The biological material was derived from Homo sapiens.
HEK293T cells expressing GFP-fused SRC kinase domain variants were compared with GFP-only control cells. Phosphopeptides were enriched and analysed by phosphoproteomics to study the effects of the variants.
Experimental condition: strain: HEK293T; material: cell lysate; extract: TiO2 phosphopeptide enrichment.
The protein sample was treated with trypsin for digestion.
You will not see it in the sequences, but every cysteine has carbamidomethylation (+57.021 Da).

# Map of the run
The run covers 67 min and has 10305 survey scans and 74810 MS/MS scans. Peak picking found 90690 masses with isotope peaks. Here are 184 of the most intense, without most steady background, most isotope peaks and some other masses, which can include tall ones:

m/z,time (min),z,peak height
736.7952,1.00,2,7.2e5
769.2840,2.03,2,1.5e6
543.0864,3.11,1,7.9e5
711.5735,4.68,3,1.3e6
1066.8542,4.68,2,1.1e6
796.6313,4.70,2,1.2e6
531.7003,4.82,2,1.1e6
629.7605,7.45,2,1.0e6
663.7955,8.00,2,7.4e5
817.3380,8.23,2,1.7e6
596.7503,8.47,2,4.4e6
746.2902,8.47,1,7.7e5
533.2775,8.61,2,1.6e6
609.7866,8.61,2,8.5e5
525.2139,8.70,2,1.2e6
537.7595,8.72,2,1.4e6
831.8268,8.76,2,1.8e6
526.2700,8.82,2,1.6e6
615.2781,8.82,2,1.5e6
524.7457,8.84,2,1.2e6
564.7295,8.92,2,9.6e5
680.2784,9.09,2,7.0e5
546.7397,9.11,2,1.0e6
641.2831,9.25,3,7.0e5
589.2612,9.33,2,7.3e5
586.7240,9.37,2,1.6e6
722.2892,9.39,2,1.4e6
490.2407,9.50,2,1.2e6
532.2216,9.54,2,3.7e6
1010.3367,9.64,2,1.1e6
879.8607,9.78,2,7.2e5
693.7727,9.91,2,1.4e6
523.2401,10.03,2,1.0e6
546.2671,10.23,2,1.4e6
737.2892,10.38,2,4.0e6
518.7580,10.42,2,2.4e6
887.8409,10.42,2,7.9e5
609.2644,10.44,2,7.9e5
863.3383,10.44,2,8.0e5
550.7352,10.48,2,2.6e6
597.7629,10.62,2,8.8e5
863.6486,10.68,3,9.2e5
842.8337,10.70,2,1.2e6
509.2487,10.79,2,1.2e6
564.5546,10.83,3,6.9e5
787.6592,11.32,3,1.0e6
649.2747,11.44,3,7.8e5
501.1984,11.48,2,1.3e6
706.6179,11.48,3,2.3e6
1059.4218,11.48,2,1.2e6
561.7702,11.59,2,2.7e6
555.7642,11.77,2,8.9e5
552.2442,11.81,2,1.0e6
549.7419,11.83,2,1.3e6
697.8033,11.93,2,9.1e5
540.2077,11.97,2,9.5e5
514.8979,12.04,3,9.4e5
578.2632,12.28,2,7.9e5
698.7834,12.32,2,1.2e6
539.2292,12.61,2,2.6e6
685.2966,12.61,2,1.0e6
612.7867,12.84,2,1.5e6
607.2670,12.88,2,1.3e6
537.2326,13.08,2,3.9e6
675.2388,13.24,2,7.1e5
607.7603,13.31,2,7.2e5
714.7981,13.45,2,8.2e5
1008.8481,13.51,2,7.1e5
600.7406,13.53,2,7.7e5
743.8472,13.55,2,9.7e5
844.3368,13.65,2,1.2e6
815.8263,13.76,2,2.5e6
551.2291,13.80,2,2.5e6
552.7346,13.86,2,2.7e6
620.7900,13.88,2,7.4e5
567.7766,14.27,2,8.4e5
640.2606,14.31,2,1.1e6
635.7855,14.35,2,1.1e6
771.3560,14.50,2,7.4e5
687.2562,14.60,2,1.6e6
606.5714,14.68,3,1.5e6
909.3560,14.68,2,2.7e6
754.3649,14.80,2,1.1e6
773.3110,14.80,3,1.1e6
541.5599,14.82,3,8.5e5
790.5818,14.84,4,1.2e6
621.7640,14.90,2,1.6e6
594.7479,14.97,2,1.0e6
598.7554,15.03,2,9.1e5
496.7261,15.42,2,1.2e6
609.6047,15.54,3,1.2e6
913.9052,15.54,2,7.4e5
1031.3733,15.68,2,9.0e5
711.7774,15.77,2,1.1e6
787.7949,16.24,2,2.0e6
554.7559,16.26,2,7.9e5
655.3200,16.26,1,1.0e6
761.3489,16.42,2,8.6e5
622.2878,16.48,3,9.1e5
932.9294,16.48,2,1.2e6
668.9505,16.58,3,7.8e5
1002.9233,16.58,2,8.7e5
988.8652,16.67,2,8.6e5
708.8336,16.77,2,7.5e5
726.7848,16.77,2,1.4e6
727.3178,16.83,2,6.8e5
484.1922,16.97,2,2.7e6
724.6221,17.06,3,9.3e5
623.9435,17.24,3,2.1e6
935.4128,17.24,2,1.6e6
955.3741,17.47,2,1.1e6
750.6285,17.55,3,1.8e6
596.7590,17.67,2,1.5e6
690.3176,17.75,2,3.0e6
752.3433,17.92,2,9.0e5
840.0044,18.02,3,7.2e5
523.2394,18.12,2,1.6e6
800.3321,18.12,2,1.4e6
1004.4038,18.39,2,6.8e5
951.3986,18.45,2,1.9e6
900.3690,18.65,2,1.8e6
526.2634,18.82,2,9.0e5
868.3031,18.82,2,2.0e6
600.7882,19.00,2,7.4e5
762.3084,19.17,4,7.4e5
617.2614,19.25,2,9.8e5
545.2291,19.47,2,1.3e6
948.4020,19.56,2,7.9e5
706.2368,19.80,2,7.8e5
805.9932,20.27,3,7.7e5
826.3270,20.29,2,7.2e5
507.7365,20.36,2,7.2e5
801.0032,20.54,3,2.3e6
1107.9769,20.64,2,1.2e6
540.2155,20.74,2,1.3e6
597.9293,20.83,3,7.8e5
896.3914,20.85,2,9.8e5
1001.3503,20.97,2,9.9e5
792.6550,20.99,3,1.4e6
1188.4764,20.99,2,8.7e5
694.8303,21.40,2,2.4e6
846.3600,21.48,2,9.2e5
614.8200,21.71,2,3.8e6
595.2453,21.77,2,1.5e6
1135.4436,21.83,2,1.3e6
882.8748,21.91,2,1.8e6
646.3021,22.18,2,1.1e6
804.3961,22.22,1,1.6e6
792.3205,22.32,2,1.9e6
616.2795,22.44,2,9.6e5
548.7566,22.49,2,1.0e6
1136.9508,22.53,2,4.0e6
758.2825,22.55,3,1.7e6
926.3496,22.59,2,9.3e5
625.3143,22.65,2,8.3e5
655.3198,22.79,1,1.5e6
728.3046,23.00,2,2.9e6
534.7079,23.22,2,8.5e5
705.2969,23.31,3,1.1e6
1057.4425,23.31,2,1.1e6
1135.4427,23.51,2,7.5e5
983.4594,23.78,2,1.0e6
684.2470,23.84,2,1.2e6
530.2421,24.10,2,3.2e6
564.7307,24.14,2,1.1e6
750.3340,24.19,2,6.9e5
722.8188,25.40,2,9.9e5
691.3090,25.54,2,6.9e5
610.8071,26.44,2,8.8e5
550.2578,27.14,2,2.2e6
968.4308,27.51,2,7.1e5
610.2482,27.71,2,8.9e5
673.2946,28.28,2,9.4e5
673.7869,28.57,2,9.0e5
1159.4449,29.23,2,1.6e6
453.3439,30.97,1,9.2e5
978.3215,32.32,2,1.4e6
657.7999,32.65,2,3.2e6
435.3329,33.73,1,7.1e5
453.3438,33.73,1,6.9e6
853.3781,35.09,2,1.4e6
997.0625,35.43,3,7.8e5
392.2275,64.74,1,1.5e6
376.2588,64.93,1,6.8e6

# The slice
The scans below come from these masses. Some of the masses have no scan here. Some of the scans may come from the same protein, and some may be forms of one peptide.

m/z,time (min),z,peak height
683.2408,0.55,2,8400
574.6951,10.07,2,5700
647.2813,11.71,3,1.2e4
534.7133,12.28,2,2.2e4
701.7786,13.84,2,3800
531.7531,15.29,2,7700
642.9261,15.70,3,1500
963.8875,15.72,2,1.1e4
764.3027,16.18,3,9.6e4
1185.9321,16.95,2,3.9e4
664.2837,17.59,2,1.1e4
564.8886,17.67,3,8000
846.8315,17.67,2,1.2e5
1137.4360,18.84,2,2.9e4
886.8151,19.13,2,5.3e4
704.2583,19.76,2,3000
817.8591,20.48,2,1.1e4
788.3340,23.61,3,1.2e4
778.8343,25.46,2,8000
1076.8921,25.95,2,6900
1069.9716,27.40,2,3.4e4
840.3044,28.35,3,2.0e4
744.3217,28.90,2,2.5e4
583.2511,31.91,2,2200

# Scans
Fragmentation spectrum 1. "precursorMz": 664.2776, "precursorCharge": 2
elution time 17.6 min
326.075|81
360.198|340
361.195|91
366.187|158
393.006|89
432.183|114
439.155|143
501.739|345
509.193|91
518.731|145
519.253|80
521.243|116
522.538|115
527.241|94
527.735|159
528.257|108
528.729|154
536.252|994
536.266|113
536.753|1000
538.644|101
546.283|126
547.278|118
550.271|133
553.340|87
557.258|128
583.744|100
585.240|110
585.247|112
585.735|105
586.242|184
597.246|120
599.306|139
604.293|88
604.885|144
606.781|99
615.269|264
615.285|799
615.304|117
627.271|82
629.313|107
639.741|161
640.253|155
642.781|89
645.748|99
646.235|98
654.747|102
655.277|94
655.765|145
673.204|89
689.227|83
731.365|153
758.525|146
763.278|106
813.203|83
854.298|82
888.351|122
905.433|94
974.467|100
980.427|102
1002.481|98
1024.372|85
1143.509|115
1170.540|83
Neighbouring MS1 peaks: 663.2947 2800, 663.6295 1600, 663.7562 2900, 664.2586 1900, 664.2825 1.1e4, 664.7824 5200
Putative peptide: SAS[Phospho]PSSQGWQGR
How sure: 0.95
From: Peroxisome proliferator-activated receptor gamma coactivator-related protein 1 (PPRC1, Q5VV67)
Annotated peaks: 536.753 -> y10-H3PO4(2+) M+1, 536.252 -> y10-H3PO4(2+), 615.285 -> precursor-H3PO4(2+), 501.739 -> y9(2+), 360.198 -> y3, 366.187 -> y6(2+), 731.365 -> y6, 655.765 -> precursor-NH3(2+), 546.283 -> y4, 585.240 -> y10(2+), 1002.481 -> y9, 655.277 -> precursor-H2O(2+), 905.433 -> y8, 627.271 -> b7-H3PO4, 326.075 -> b3

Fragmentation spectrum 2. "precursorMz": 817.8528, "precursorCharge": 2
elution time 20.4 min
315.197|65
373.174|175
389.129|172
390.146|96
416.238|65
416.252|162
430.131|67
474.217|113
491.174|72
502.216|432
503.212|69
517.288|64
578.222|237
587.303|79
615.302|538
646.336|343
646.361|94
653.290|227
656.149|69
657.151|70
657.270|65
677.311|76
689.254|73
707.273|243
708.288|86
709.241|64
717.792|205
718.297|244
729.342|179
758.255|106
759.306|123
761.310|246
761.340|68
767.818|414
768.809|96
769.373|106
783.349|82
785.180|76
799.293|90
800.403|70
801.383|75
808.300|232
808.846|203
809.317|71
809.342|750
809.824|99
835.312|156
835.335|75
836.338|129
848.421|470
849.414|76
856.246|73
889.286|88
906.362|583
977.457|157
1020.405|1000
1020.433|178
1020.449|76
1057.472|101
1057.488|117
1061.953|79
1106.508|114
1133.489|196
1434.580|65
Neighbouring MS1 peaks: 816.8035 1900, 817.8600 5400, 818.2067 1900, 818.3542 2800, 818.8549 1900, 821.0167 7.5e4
Putative peptide: LSDGEINAQESTY[Phospho]K
How sure: 0.99
From: Glutamine and serine-rich protein 1 (QSER1, Q2KHR3)
Annotated peaks: 1020.405 -> y8, 809.342 -> precursor-NH3(2+), 906.362 -> y7, 615.302 -> b6, 502.216 -> b5, 761.310 -> y13(2+), 718.297 -> y12(2+) M+1, 707.273 -> y5, 578.222 -> y4, 717.792 -> y12(2+), 808.846 -> precursor-H2O(2+), 1133.489 -> y9, 729.342 -> b7, 373.174 -> b4, 389.129 -> SDGE internal, 474.217 -> a5, 1057.472 -> b10, 390.146 -> y2, 783.349 -> b8-NH3, 587.303 -> a6, 689.254 -> y5-H2O, 1434.580 -> y12

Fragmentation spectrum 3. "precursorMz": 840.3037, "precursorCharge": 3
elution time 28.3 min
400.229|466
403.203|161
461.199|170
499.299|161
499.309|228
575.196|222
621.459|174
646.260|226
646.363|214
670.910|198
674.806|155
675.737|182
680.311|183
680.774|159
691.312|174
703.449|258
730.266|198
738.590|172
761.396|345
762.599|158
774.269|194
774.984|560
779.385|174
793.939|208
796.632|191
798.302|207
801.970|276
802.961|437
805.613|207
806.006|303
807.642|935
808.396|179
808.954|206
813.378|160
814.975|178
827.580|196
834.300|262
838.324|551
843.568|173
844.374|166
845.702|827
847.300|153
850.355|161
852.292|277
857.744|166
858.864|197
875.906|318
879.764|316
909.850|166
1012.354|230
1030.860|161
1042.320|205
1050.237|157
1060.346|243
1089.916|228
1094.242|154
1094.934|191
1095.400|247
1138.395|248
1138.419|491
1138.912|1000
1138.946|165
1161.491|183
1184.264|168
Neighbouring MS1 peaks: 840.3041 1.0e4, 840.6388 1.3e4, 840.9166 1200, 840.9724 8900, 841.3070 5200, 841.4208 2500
Putative peptide: NESEDNKFS[Phospho]DDS[Phospho]DDDFVQPR
How sure: 0.75
Alternative assignments: NES[Phospho]EDNKFSDDS[Phospho]DDDFVQPR - 0.10
From: Transcription intermediary factor 1-alpha (TRIM24, O15164)
Annotated peaks, assuming the first: 807.642 -> precursor-H3PO4(3+), 400.229 -> y3, 761.396 -> y6, 879.764 -> b14(2+), 834.300 -> precursor-H2O(3+), 1138.395 -> y18(2+), 1060.346 -> b17(2+), 575.196 -> b5, 646.363 -> y5, 730.266 -> y17(3+), 499.299 -> y4

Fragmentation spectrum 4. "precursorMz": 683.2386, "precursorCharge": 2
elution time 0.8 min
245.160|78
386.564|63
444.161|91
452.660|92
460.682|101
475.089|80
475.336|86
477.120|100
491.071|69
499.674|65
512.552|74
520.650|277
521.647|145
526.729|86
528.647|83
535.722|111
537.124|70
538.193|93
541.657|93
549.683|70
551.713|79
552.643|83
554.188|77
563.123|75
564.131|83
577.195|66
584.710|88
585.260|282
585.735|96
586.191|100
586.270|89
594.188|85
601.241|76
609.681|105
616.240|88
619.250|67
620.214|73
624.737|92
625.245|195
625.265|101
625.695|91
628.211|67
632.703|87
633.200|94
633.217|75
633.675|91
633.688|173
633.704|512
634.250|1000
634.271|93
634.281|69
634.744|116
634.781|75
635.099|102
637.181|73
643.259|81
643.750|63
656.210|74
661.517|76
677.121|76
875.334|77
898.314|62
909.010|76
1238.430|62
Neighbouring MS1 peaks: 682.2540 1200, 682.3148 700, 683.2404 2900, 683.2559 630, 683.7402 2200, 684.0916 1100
Putative peptide: RGSS[Phospho]S[Phospho]DEEGGPK
How sure: 0.25
Alternative assignments: RGS[Phospho]SS[Phospho]DEEGGPK - 0.25; RGS[Phospho]S[Phospho]SDEEGGPK - 0.10
From: A-kinase anchor protein 12 (AKAP12, Q02952), if the peptide is right
Annotated peaks, assuming the first: 634.250 -> precursor-H3PO4(2+), 898.314 -> y8

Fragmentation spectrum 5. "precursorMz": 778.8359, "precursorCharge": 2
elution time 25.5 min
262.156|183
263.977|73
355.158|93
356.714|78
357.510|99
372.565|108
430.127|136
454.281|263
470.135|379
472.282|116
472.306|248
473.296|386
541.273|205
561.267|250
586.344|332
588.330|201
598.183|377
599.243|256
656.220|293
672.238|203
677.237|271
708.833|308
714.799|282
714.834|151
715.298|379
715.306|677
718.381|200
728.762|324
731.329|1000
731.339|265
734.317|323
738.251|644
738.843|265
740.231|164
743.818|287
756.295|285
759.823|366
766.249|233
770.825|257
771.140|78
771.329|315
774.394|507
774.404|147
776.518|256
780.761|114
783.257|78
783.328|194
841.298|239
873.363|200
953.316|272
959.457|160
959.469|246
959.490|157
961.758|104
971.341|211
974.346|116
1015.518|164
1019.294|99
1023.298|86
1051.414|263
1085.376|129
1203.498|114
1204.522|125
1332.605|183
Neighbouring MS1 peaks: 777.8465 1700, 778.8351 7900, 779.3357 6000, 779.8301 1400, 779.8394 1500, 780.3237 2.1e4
Putative peptide: AGPEY[Phospho]GQGMNPISR
How sure: 0.99
From: Double-stranded RNA-binding protein Staufen homolog 2 (STAU2, Q9NUL3)
Annotated peaks: 774.394 -> y7, 715.298 -> y12(2+) M+1, 598.183 -> b5, 734.317 -> y13-H2O(2+), 714.799 -> y12(2+), 953.316 -> b9-H2O, 454.281 -> y4-H2O, 959.469 -> y9, 766.249 -> b7-NH3, 971.341 -> b9, 262.156 -> y2, 1085.376 -> b10, 472.282 -> y4, 355.158 -> b4, 783.257 -> b7

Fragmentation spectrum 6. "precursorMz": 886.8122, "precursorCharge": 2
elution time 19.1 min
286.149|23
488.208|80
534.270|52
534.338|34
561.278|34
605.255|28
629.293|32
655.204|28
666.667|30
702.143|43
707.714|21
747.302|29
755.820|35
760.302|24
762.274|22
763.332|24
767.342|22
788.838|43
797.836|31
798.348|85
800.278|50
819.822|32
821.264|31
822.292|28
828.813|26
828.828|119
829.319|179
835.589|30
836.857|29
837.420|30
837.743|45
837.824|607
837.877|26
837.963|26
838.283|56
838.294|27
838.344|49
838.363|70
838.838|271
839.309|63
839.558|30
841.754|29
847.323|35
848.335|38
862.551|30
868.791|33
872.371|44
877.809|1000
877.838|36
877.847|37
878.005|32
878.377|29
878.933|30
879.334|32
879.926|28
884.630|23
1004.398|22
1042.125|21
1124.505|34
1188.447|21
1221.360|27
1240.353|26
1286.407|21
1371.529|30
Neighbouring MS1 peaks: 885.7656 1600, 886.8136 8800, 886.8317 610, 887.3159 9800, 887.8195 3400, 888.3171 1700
Putative peptide: ERSDS[Phospho]GGS[Phospho]SSEPFDR
How sure: 0.40
Alternative assignments: ERSDS[Phospho]GGSSS[Phospho]EPFDR - 0.20; ERSDS[Phospho]GGSS[Phospho]SEPFDR - 0.15
From: Protein PRRC2A (PRRC2A, P48634), if the peptide is right
Annotated peaks, assuming the first: 877.809 -> precursor-H2O(2+), 837.824 -> precursor-H3PO4(2+), 488.208 -> b4, 838.283 -> b8-H3PO4, 534.270 -> y4, 822.292 -> y14(2+), 655.204 -> b5, 1221.360 -> b11-H2O, 286.149 -> b2

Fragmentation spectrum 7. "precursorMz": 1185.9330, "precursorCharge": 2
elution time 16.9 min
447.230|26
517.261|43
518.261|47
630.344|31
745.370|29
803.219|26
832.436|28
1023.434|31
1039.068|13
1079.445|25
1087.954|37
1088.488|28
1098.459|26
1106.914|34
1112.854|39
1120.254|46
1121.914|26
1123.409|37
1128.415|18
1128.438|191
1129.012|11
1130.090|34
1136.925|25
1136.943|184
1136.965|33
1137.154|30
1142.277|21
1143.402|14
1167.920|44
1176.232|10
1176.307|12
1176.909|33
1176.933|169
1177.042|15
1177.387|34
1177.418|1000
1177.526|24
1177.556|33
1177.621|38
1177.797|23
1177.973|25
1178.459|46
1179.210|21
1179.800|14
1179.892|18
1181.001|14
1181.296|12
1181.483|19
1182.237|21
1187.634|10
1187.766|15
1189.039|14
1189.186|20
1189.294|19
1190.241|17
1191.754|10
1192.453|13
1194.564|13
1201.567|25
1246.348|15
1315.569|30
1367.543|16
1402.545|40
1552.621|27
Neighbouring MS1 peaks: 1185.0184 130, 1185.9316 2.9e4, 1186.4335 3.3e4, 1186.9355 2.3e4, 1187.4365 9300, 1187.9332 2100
Putative peptide: QRGS[Phospho]ET[Phospho]GSETHES[Phospho]DLAPSDK
How sure: 0.25
Alternative assignments: QRGS[Phospho]ETGS[Phospho]ETHES[Phospho]DLAPSDK - 0.15; QRGS[Phospho]ETGSET[Phospho]HES[Phospho]DLAPSDK - 0.05
From: Protein PRRC2A (PRRC2A, P48634), if the peptide is right
Annotated peaks, assuming the first: 1177.418 -> precursor-NH3(2+), 1136.943 -> precursor-H3PO4(2+), 1176.933 -> precursor-H2O(2+), 1178.459 -> y10, 517.261 -> y5, 630.344 -> y6, 745.370 -> y7, 1552.621 -> y14, 1121.914 -> y19(2+)

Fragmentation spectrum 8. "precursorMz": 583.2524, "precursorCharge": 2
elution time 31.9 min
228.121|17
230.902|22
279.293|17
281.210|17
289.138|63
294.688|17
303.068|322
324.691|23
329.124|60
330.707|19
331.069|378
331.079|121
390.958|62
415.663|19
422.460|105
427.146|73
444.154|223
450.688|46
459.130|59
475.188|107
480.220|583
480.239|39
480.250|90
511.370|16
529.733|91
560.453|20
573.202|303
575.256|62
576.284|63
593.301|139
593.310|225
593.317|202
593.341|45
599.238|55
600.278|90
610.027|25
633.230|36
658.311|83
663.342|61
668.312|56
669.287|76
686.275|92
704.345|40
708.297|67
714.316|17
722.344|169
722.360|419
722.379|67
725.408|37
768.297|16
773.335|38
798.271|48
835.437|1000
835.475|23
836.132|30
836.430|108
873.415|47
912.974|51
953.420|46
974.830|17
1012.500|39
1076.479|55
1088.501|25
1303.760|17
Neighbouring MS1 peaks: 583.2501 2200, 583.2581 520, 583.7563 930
Putative peptide: SY[Phospho]LEISSMR
How sure: 0.95
From: General transcription factor II-I (GTF2I, P78347)
Annotated peaks: 835.437 -> y7, 480.220 -> y4, 331.069 -> b2, 303.068 -> a2, 573.202 -> b4, 593.310 -> y5, 444.154 -> b3, 722.344 -> y6, 686.275 -> b5, 289.138 -> y2-NH3, 576.284 -> y5-NH3, 704.345 -> y6-H2O

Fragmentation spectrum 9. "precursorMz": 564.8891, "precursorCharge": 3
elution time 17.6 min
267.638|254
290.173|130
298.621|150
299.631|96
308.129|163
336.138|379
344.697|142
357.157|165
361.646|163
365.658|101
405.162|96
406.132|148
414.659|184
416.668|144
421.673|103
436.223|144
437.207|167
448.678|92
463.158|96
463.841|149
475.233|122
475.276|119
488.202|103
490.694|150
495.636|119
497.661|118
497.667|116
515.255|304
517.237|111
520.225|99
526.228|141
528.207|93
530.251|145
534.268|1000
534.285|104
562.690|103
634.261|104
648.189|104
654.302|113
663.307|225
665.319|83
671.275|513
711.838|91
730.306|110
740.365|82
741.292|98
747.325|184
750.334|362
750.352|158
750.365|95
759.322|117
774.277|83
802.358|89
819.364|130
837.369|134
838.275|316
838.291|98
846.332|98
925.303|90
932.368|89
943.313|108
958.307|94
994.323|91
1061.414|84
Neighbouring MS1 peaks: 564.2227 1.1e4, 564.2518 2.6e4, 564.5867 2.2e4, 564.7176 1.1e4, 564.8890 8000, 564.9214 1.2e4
Putative peptide: ERSDS[Phospho]GGSSSEPFDR
How sure: 0.75
Alternative assignments: ERS[Phospho]DSGGSSSEPFDR - 0.20
From: Protein PRRC2A (PRRC2A, P48634)
Annotated peaks, assuming the first: 534.268 -> y4, 671.275 -> b7-H3PO4, 336.138 -> b7-H3PO4(2+), 750.334 -> y6, 838.275 -> b8-H2O, 267.638 -> y4(2+), 663.307 -> y5, 437.207 -> y3, 837.369 -> y7, 819.364 -> y7-H2O, 517.237 -> y4-NH3, 943.313 -> b9, 488.202 -> b4, 463.158 -> b9-H2O(2+), 925.303 -> b9-H2O, 932.368 -> b10-H3PO4, 1061.414 -> b11-H3PO4

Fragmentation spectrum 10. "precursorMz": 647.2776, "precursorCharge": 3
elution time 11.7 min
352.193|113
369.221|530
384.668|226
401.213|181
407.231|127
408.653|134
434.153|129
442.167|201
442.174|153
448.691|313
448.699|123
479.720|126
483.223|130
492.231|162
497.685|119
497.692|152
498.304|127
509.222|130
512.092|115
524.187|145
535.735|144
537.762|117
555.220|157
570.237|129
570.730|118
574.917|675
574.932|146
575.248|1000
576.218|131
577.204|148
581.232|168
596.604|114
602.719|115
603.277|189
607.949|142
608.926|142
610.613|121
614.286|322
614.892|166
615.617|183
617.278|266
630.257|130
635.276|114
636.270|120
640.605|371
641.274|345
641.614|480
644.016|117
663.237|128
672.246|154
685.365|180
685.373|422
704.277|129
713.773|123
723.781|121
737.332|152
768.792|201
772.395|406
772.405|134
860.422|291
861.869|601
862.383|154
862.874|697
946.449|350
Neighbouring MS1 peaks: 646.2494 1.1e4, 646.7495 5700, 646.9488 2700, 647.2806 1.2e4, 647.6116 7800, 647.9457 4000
Putative peptide: RAPS[Phospho]SGDDQSSSSTQPPR
How sure: 0.50
Alternative assignments: RAPSS[Phospho]GDDQSSSSTQPPR - 0.40
From: Chromatin remodeling regulator CECR2 (CECR2, Q9BXF3)
Annotated peaks, assuming the first: 369.221 -> y3, 641.614 -> precursor-H2O(3+) M+1, 772.395 -> y7, 946.449 -> y9, 641.274 -> precursor-H2O(3+), 384.668 -> b8-H3PO4(2+), 685.365 -> y6, 535.735 -> b11-H3PO4(2+), 663.237 -> b13-NH3(2+), 448.699 -> b9-H3PO4(2+), 497.685 -> b9(2+), 537.762 -> y10(2+), 352.193 -> y3-NH3

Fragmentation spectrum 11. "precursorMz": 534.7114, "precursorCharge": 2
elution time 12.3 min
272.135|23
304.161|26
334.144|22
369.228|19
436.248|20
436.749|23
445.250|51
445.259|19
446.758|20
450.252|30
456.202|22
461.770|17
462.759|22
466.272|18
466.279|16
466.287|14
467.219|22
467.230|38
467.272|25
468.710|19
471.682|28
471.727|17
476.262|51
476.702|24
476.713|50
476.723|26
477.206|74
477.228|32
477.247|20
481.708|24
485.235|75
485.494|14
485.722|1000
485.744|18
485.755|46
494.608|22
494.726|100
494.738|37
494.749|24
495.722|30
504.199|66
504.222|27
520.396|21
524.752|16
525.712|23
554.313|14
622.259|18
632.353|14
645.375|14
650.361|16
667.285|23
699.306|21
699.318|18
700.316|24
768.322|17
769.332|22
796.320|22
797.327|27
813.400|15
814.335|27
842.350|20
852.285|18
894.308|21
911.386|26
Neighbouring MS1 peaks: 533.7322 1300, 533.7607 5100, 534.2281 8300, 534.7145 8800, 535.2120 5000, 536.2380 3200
Putative peptide: RDYS[Phospho]YER
How sure: 0.85
From: Protein PRRC2A (PRRC2A, P48634)
Annotated peaks: 485.722 -> precursor-H3PO4(2+), 467.230 -> y3, 504.222 -> b4-H3PO4, 814.335 -> y6-H3PO4, 304.161 -> y2, 525.712 -> precursor-H2O(2+), 272.135 -> b2, 667.285 -> b5-H3PO4, 334.144 -> b5-H3PO4(2+), 796.320 -> b6-H3PO4, 894.308 -> b6, 699.306 -> y5-H3PO4

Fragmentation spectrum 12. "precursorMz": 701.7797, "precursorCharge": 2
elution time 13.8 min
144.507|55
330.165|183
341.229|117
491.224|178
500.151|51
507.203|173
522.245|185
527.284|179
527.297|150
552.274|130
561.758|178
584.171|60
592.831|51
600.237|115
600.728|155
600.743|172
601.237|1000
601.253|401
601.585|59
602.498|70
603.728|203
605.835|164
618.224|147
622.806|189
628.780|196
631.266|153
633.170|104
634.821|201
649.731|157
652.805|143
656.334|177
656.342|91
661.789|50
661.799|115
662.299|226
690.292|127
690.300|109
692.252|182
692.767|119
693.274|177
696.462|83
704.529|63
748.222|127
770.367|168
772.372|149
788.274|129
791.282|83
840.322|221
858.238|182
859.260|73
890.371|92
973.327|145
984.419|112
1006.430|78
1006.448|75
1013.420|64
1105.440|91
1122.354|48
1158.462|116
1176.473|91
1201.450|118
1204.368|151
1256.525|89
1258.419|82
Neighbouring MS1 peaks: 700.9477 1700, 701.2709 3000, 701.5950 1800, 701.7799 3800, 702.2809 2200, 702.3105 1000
Putative peptide: ALRADENY[Phospho]Y[Phospho]K
How sure: 0.99
From: Tyrosine-protein kinase SYK (SYK, P43405)
Annotated peaks: 858.238 -> y5-H2O, 656.334 -> b6, 693.274 -> precursor-NH3(2+), 507.203 -> b8(2+), 770.367 -> b7, 527.297 -> b5, 692.767 -> precursor-H2O(2+), 341.229 -> b3, 633.170 -> y3, 1013.420 -> b8

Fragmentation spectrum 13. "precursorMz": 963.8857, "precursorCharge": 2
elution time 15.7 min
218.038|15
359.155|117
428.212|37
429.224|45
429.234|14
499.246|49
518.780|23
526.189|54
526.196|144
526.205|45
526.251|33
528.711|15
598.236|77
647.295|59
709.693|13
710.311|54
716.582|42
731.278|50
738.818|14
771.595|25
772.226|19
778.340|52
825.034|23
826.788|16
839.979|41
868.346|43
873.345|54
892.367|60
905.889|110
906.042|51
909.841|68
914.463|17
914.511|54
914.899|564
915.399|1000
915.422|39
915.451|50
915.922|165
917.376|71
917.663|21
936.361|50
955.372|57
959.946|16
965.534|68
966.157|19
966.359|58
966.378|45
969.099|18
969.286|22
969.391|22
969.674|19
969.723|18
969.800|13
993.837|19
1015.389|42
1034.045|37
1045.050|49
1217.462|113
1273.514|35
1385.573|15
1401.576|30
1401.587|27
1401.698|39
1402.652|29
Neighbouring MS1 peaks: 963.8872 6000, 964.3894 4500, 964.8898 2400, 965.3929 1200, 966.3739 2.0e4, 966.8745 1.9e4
Putative peptide: GSETGSETHESDLAPS[Phospho]DK
How sure: 0.90
From: Protein PRRC2A (PRRC2A, P48634)
Annotated peaks: 915.399 -> precursor-H3PO4(2+) M+1, 914.899 -> precursor-H3PO4(2+), 1217.462 -> b12, 955.372 -> precursor-NH3(2+), 526.189 -> y4, 710.311 -> y6, 778.340 -> y15-H3PO4(2+), 731.278 -> b8-H2O, 499.246 -> y5-H3PO4, 868.346 -> b9-H2O, 1015.389 -> b10, 428.212 -> y4-H3PO4, 1401.576 -> b14

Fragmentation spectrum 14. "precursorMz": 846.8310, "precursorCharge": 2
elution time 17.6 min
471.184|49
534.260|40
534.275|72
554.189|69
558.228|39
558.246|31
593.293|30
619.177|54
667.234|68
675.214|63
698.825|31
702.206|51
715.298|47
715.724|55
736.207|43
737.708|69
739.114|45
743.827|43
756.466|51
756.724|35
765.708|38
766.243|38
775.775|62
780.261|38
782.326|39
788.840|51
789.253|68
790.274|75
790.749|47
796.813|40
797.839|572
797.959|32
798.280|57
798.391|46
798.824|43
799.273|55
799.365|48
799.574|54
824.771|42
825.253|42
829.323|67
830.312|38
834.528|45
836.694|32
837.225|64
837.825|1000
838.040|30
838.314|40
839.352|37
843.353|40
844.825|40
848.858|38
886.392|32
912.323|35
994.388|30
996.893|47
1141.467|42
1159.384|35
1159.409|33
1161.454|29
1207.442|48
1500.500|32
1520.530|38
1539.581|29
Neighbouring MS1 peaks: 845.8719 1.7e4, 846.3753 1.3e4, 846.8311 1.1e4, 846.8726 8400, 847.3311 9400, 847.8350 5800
Putative peptide: ERSDSGGSSS[Phospho]EPFDR
How sure: 0.30
Alternative assignments: ERSDSGGS[Phospho]SSEPFDR - 0.10; ERSDSGGSS[Phospho]SEPFDR - 0.10; ERSDS[Phospho]GGSSSEPFDR - 0.10
From: Protein PRRC2A (PRRC2A, P48634), if the peptide is right
Annotated peaks, assuming the first: 837.825 -> precursor-H2O(2+), 797.839 -> precursor-H3PO4(2+), 471.184 -> b4-NH3, 838.314 -> precursor-NH3(2+), 534.260 -> y4, 830.312 -> y6, 1159.384 -> b11, 1500.500 -> b14-H2O

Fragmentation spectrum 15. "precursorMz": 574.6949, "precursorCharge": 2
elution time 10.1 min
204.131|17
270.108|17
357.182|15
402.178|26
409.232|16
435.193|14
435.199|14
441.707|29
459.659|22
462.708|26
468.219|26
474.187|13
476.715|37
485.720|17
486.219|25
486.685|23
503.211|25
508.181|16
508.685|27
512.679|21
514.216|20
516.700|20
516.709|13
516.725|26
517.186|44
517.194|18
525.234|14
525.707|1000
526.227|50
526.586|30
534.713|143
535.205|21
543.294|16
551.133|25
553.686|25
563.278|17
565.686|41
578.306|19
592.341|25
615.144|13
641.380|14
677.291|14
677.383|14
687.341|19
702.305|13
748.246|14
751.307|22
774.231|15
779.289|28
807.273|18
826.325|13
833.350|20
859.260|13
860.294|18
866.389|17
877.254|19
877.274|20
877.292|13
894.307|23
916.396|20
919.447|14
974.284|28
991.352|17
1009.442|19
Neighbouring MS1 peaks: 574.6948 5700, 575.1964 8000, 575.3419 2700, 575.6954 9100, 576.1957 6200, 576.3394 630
Putative peptide: RDYS[Phospho]Y[Phospho]ER
How sure: 0.85
From: Protein PRRC2A (PRRC2A, P48634)
Annotated peaks: 525.707 -> precursor-H3PO4(2+), 565.686 -> precursor-H2O(2+), 974.284 -> b6, 779.289 -> y5-H3PO4, 894.307 -> y6-H3PO4, 877.254 -> y5, 435.199 -> b3

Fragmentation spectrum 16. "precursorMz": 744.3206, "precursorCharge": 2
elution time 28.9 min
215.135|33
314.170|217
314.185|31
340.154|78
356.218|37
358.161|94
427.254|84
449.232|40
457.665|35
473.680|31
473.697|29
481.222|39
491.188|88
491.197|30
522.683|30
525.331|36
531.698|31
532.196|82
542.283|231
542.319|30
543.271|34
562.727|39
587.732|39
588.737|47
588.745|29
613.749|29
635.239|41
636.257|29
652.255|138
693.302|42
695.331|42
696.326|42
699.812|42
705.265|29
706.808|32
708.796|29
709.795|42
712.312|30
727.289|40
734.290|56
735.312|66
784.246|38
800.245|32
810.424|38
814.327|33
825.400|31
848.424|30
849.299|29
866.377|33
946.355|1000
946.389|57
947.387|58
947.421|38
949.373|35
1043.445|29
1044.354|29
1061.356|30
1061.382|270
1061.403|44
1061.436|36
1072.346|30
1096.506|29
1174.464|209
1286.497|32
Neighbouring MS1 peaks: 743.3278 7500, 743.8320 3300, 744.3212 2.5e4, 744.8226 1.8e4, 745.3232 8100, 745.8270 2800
Putative peptide: ALELDPDNETY[Phospho]K
How sure: 0.99
From: Small glutamine-rich tetratricopeptide repeat-containing protein alpha (SGTA, O43765)
Annotated peaks: 946.355 -> y7, 1061.382 -> y8, 542.283 -> b5, 314.170 -> b3, 1174.464 -> y9, 652.255 -> y10(2+), 358.161 -> ELD internal, 491.188 -> y3, 427.254 -> b4, 735.312 -> precursor-H2O(2+), 695.331 -> precursor-H3PO4(2+), 587.732 -> y9(2+), 356.218 -> LEL internal, 800.245 -> PDNETY[Phospho] internal, 473.680 -> y7(2+), 522.683 -> y8-NH3(2+), 849.299 -> y6, 1044.354 -> y8-NH3, 708.796 -> y11(2+)

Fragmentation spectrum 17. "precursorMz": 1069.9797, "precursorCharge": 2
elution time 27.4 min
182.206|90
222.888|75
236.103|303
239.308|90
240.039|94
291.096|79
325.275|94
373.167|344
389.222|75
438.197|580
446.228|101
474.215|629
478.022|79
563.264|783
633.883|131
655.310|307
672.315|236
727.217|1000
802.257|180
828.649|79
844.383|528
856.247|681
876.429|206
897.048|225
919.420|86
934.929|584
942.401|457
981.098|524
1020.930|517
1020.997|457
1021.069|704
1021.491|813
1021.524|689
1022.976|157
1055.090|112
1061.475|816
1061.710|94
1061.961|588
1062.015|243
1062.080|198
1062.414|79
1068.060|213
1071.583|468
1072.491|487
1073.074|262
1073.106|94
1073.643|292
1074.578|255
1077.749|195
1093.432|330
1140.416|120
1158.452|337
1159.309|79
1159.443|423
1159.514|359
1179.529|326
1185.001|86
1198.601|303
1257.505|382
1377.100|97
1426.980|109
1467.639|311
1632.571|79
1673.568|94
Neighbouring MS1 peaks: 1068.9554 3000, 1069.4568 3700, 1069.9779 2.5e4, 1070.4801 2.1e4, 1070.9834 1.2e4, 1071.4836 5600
Putative peptide: PSSTTPTPLVSETGGNS[Phospho]PSDK
How sure: 0.45
Alternative assignments: PSSTTPTPLVSETGGNSPS[Phospho]DK - 0.10
From: Glutamine and serine-rich protein 1 (QSER1, Q2KHR3), if the peptide is right
Annotated peaks, assuming the first: 1061.475 -> precursor-NH3(2+), 1021.491 -> precursor-H3PO4(2+) M+1, 474.215 -> b5, 844.383 -> y9-H3PO4, 1020.997 -> precursor-H3PO4(2+), 1257.505 -> y12, 1159.514 -> y12-H3PO4, 373.167 -> b4, 1158.452 -> y11, 1467.639 -> y14, 672.315 -> b7, 1140.416 -> y11-H2O, 446.228 -> y4

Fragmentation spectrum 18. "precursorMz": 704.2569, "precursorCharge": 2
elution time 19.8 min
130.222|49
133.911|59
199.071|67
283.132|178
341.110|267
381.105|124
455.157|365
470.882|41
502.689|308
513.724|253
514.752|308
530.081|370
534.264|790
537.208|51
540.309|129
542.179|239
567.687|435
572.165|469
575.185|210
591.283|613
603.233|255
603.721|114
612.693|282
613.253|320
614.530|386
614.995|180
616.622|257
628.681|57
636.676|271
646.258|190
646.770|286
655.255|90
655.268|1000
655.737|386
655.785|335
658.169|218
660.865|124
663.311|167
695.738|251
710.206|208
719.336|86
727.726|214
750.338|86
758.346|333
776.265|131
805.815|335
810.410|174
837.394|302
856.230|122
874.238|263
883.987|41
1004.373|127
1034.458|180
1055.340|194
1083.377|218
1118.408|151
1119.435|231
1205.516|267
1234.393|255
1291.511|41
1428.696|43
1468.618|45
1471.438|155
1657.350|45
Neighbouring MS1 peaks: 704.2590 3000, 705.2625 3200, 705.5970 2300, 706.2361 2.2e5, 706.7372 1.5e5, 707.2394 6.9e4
Putative peptide: SDSGGS[Phospho]SSEPFDR
How sure: 0.55
Alternative assignments: SDSGGSS[Phospho]SEPFDR - 0.45
From: Protein PRRC2A (PRRC2A, P48634)
Annotated peaks, assuming the first: 655.268 -> precursor-H3PO4(2+), 534.264 -> y4, 502.689 -> y8(2+), 874.238 -> b9, 603.233 -> y11(2+), 695.738 -> precursor-NH3(2+), 658.169 -> b7, 663.311 -> y5, 1118.408 -> y10, 776.265 -> b9-H3PO4, 1004.373 -> y8, 856.230 -> b9-H2O, 750.338 -> y6

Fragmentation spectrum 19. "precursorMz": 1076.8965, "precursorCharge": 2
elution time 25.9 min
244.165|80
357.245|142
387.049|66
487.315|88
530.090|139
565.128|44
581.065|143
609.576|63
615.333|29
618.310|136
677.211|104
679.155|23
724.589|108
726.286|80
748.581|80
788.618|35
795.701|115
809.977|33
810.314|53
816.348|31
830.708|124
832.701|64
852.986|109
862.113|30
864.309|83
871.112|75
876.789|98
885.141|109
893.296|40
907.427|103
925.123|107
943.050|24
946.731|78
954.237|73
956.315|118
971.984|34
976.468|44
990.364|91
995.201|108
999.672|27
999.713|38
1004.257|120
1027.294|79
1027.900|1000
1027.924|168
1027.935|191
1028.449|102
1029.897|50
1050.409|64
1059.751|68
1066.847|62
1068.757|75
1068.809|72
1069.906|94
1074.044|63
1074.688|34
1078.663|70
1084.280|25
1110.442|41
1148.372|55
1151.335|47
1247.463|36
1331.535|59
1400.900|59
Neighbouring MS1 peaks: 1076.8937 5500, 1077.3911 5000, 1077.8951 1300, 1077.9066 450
Putative peptide: T[Phospho]ASETRS[Phospho]EGS[Phospho]EYEEIPK
How sure: 0.25
Alternative assignments: T[Phospho]AS[Phospho]ETRSEGS[Phospho]EYEEIPK - 0.10; TAS[Phospho]ETRS[Phospho]EGS[Phospho]EYEEIPK - 0.05
From: Protein PRRC2A (PRRC2A, P48634), if the peptide is right
Annotated peaks, assuming the first: 1027.900 -> precursor-H3PO4(2+), 357.245 -> y3, 907.427 -> y7, 244.165 -> y2, 726.286 -> b6, 1148.372 -> b10-H3PO4, 976.468 -> y8-H3PO4, 893.296 -> b7, 615.333 -> y5

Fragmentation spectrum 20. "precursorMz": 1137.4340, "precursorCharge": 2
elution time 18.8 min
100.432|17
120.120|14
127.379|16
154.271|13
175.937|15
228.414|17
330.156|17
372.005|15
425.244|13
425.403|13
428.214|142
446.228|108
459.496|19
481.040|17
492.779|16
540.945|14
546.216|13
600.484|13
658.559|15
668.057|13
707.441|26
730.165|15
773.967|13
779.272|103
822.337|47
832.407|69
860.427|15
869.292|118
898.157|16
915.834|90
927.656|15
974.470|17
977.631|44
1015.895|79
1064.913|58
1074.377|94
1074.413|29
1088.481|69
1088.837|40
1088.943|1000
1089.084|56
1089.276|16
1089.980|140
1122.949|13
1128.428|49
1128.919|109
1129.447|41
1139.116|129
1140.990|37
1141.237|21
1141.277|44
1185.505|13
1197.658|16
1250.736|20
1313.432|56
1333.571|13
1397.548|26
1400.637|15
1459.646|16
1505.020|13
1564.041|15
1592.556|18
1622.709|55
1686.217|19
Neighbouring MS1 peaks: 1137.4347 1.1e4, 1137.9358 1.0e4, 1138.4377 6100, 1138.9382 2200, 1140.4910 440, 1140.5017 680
Putative peptide: [Gln->pyro-Glu]-QRGS[Phospho]ETGS[Phospho]ETHESDLAPSDK
How sure: 0.25
Alternative assignments: [Gln->pyro-Glu]-QRGS[Phospho]ETGSET[Phospho]HESDLAPSDK - 0.15; [Gln->pyro-Glu]-QRGSET[Phospho]GS[Phospho]ETHESDLAPSDK - 0.05
From: Protein PRRC2A (PRRC2A, P48634), if the peptide is right
Annotated peaks, assuming the first: 428.214 -> y4-H2O, 1128.919 -> precursor-NH3(2+), 446.228 -> y4, 779.272 -> b7, 832.407 -> y8, 1313.432 -> b11, 1128.428 -> precursor-H2O(2+)

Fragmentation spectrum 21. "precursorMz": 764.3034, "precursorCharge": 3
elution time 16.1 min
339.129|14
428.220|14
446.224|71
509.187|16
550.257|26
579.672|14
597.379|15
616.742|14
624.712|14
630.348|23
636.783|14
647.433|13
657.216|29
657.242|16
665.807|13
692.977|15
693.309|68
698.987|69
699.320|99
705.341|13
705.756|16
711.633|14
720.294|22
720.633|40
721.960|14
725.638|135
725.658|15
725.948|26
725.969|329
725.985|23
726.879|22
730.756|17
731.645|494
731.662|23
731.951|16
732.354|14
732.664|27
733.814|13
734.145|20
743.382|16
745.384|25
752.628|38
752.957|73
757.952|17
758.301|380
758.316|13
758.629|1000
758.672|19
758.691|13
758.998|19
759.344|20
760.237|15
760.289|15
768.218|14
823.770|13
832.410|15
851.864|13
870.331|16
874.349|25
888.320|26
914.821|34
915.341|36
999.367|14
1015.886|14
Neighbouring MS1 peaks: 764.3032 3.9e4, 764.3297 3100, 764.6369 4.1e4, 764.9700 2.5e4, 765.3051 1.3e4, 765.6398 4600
Putative peptide: QRGS[Phospho]ETGSET[Phospho]HESDLAPSDK
How sure: 0.35
Alternative assignments: QRGS[Phospho]ETGS[Phospho]ETHESDLAPSDK - 0.30; QRGSETGS[Phospho]ET[Phospho]HESDLAPSDK - 0.05; QRGS[Phospho]ET[Phospho]GSETHESDLAPSDK - 0.05
From: Protein PRRC2A (PRRC2A, P48634), if the peptide is right
Annotated peaks, assuming the first: 758.629 -> precursor-NH3(3+), 731.645 -> precursor-H3PO4(3+), 758.301 -> precursor-H2O(3+), 699.320 -> y13-H3PO4(2+), 446.224 -> y4, 914.821 -> b16-NH3(2+), 657.216 -> b11-NH3(2+), 745.384 -> y7, 874.349 -> b16-H3PO4(2+), 630.348 -> y6, 509.187 -> b4, 832.410 -> y8, 428.220 -> y4-H2O, 616.742 -> b11-H3PO4(2+)

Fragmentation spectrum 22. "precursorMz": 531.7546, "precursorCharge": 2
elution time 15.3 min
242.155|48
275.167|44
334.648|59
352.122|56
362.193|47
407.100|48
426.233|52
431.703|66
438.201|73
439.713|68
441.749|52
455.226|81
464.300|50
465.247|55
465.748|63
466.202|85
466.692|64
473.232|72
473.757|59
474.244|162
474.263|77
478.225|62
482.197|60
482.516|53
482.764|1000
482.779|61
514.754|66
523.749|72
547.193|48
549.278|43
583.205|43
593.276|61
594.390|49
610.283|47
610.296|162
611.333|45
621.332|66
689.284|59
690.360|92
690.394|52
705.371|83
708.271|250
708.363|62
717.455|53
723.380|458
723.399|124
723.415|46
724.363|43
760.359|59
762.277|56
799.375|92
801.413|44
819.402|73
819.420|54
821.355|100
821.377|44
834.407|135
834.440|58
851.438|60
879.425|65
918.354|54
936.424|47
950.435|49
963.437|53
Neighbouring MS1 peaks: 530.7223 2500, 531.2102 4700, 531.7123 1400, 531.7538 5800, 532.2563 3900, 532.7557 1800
Putative peptide: LQLHES[Phospho]QK
How sure: 0.99
From: Src substrate cortactin (CTTN, Q14247)
Annotated peaks: 482.764 -> precursor-H3PO4(2+), 723.380 -> y6-H3PO4, 708.271 -> y5, 610.296 -> y5-H3PO4, 821.355 -> y6, 690.360 -> b6-H3PO4, 466.202 -> y7-H2O(2+), 473.232 -> y4-H3PO4, 621.332 -> b5, 466.692 -> y7-NH3(2+), 851.438 -> y7-H3PO4, 242.155 -> b2, 547.193 -> LHES[Phospho] internal, 362.193 -> y6-H3PO4(2+), 275.167 -> y2

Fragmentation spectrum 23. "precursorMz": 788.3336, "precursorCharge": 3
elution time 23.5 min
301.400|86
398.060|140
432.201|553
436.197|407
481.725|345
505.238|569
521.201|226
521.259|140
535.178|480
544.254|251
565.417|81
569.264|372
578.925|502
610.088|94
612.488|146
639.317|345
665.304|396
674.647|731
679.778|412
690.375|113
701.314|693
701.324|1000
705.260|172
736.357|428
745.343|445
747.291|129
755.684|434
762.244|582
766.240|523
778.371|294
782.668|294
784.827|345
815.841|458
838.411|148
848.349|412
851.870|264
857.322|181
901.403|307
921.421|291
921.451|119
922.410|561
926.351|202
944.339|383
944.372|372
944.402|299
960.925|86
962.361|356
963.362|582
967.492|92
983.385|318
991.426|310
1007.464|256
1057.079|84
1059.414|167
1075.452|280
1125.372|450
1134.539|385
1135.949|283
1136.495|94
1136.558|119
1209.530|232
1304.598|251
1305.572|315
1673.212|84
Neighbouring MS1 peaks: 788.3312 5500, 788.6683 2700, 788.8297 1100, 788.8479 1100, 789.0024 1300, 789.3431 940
Putative peptide: EQS[Phospho]HAEISPPAESGQAVEECK
How sure: 0.90
From: A-kinase anchor protein 12 (AKAP12, Q02952)
Annotated peaks: 701.324 -> y13(2+), 762.244 -> b6, 432.201 -> y7(2+), 755.684 -> precursor-H3PO4(3+), 944.339 -> b8-H2O, 962.361 -> b8, 901.403 -> y17(2+), 782.668 -> precursor-NH3(3+), 1007.464 -> y9, 1304.598 -> y12, 521.201 -> b9-H2O(2+), 857.322 -> b7-H2O, 1059.414 -> b9, 1136.495 -> y10, 960.925 -> y18-H2O(2+)

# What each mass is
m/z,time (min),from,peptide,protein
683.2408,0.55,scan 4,RGSS[Phospho]S[Phospho]DEEGGPK (only a guess),"AKAP12, if the peptide is right"
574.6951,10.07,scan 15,RDYS[Phospho]Y[Phospho]ER,PRRC2A
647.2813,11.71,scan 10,RAPS[Phospho]SGDDQSSSSTQPPR (site uncertain),CECR2
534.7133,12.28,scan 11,RDYS[Phospho]YER,PRRC2A
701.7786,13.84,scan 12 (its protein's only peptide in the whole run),ALRADENY[Phospho]Y[Phospho]K,SYK (rests on one peptide)
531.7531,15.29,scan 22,LQLHES[Phospho]QK,CTTN
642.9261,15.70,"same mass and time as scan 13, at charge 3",GSETGSETHESDLAPS[Phospho]DK,PRRC2A
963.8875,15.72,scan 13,GSETGSETHESDLAPS[Phospho]DK,PRRC2A
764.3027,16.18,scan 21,QRGS[Phospho]ETGSET[Phospho]HESDLAPSDK (only a guess),"PRRC2A, if the peptide is right"
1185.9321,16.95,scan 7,QRGS[Phospho]ET[Phospho]GSETHES[Phospho]DLAPSDK (only a guess),"PRRC2A, if the peptide is right"
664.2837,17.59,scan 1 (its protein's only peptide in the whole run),SAS[Phospho]PSSQGWQGR,PPRC1 (rests on one peptide)
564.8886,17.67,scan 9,ERSDS[Phospho]GGSSSEPFDR (site uncertain),PRRC2A
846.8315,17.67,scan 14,ERSDSGGSSS[Phospho]EPFDR (only a guess),"PRRC2A, if the peptide is right"
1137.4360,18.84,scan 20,[Gln->pyro-Glu]-QRGS[Phospho]ETGS[Phospho]ETHESDLAPSDK (only a guess),"PRRC2A, if the peptide is right"
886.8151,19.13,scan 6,ERSDS[Phospho]GGS[Phospho]SSEPFDR (only a guess),"PRRC2A, if the peptide is right"
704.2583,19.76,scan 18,SDSGGS[Phospho]SSEPFDR (site uncertain),PRRC2A
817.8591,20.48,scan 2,LSDGEINAQESTY[Phospho]K,QSER1
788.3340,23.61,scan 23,EQS[Phospho]HAEISPPAESGQAVEECK,AKAP12
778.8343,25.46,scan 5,AGPEY[Phospho]GQGMNPISR,STAU2
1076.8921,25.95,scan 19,T[Phospho]ASETRS[Phospho]EGS[Phospho]EYEEIPK (only a guess),"PRRC2A, if the peptide is right"
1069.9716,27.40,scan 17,PSSTTPTPLVSETGGNS[Phospho]PSDK (only a guess),"QSER1, if the peptide is right"
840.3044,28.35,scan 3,NESEDNKFS[Phospho]DDS[Phospho]DDDFVQPR (site uncertain),TRIM24
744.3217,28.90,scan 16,ALELDPDNETY[Phospho]K,SGTA
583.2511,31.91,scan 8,SY[Phospho]LEISSMR,GTF2I

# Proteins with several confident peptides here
- Scans 9, 11, 13, 15 and 18: 4 peptides of Protein PRRC2A (PRRC2A, P48634). These scans cover residues 757-771, 1011-1017 and 1105-1122 of its 2157 residues. Scans 6, 7, 14, 19, 20 and 21 may belong here too.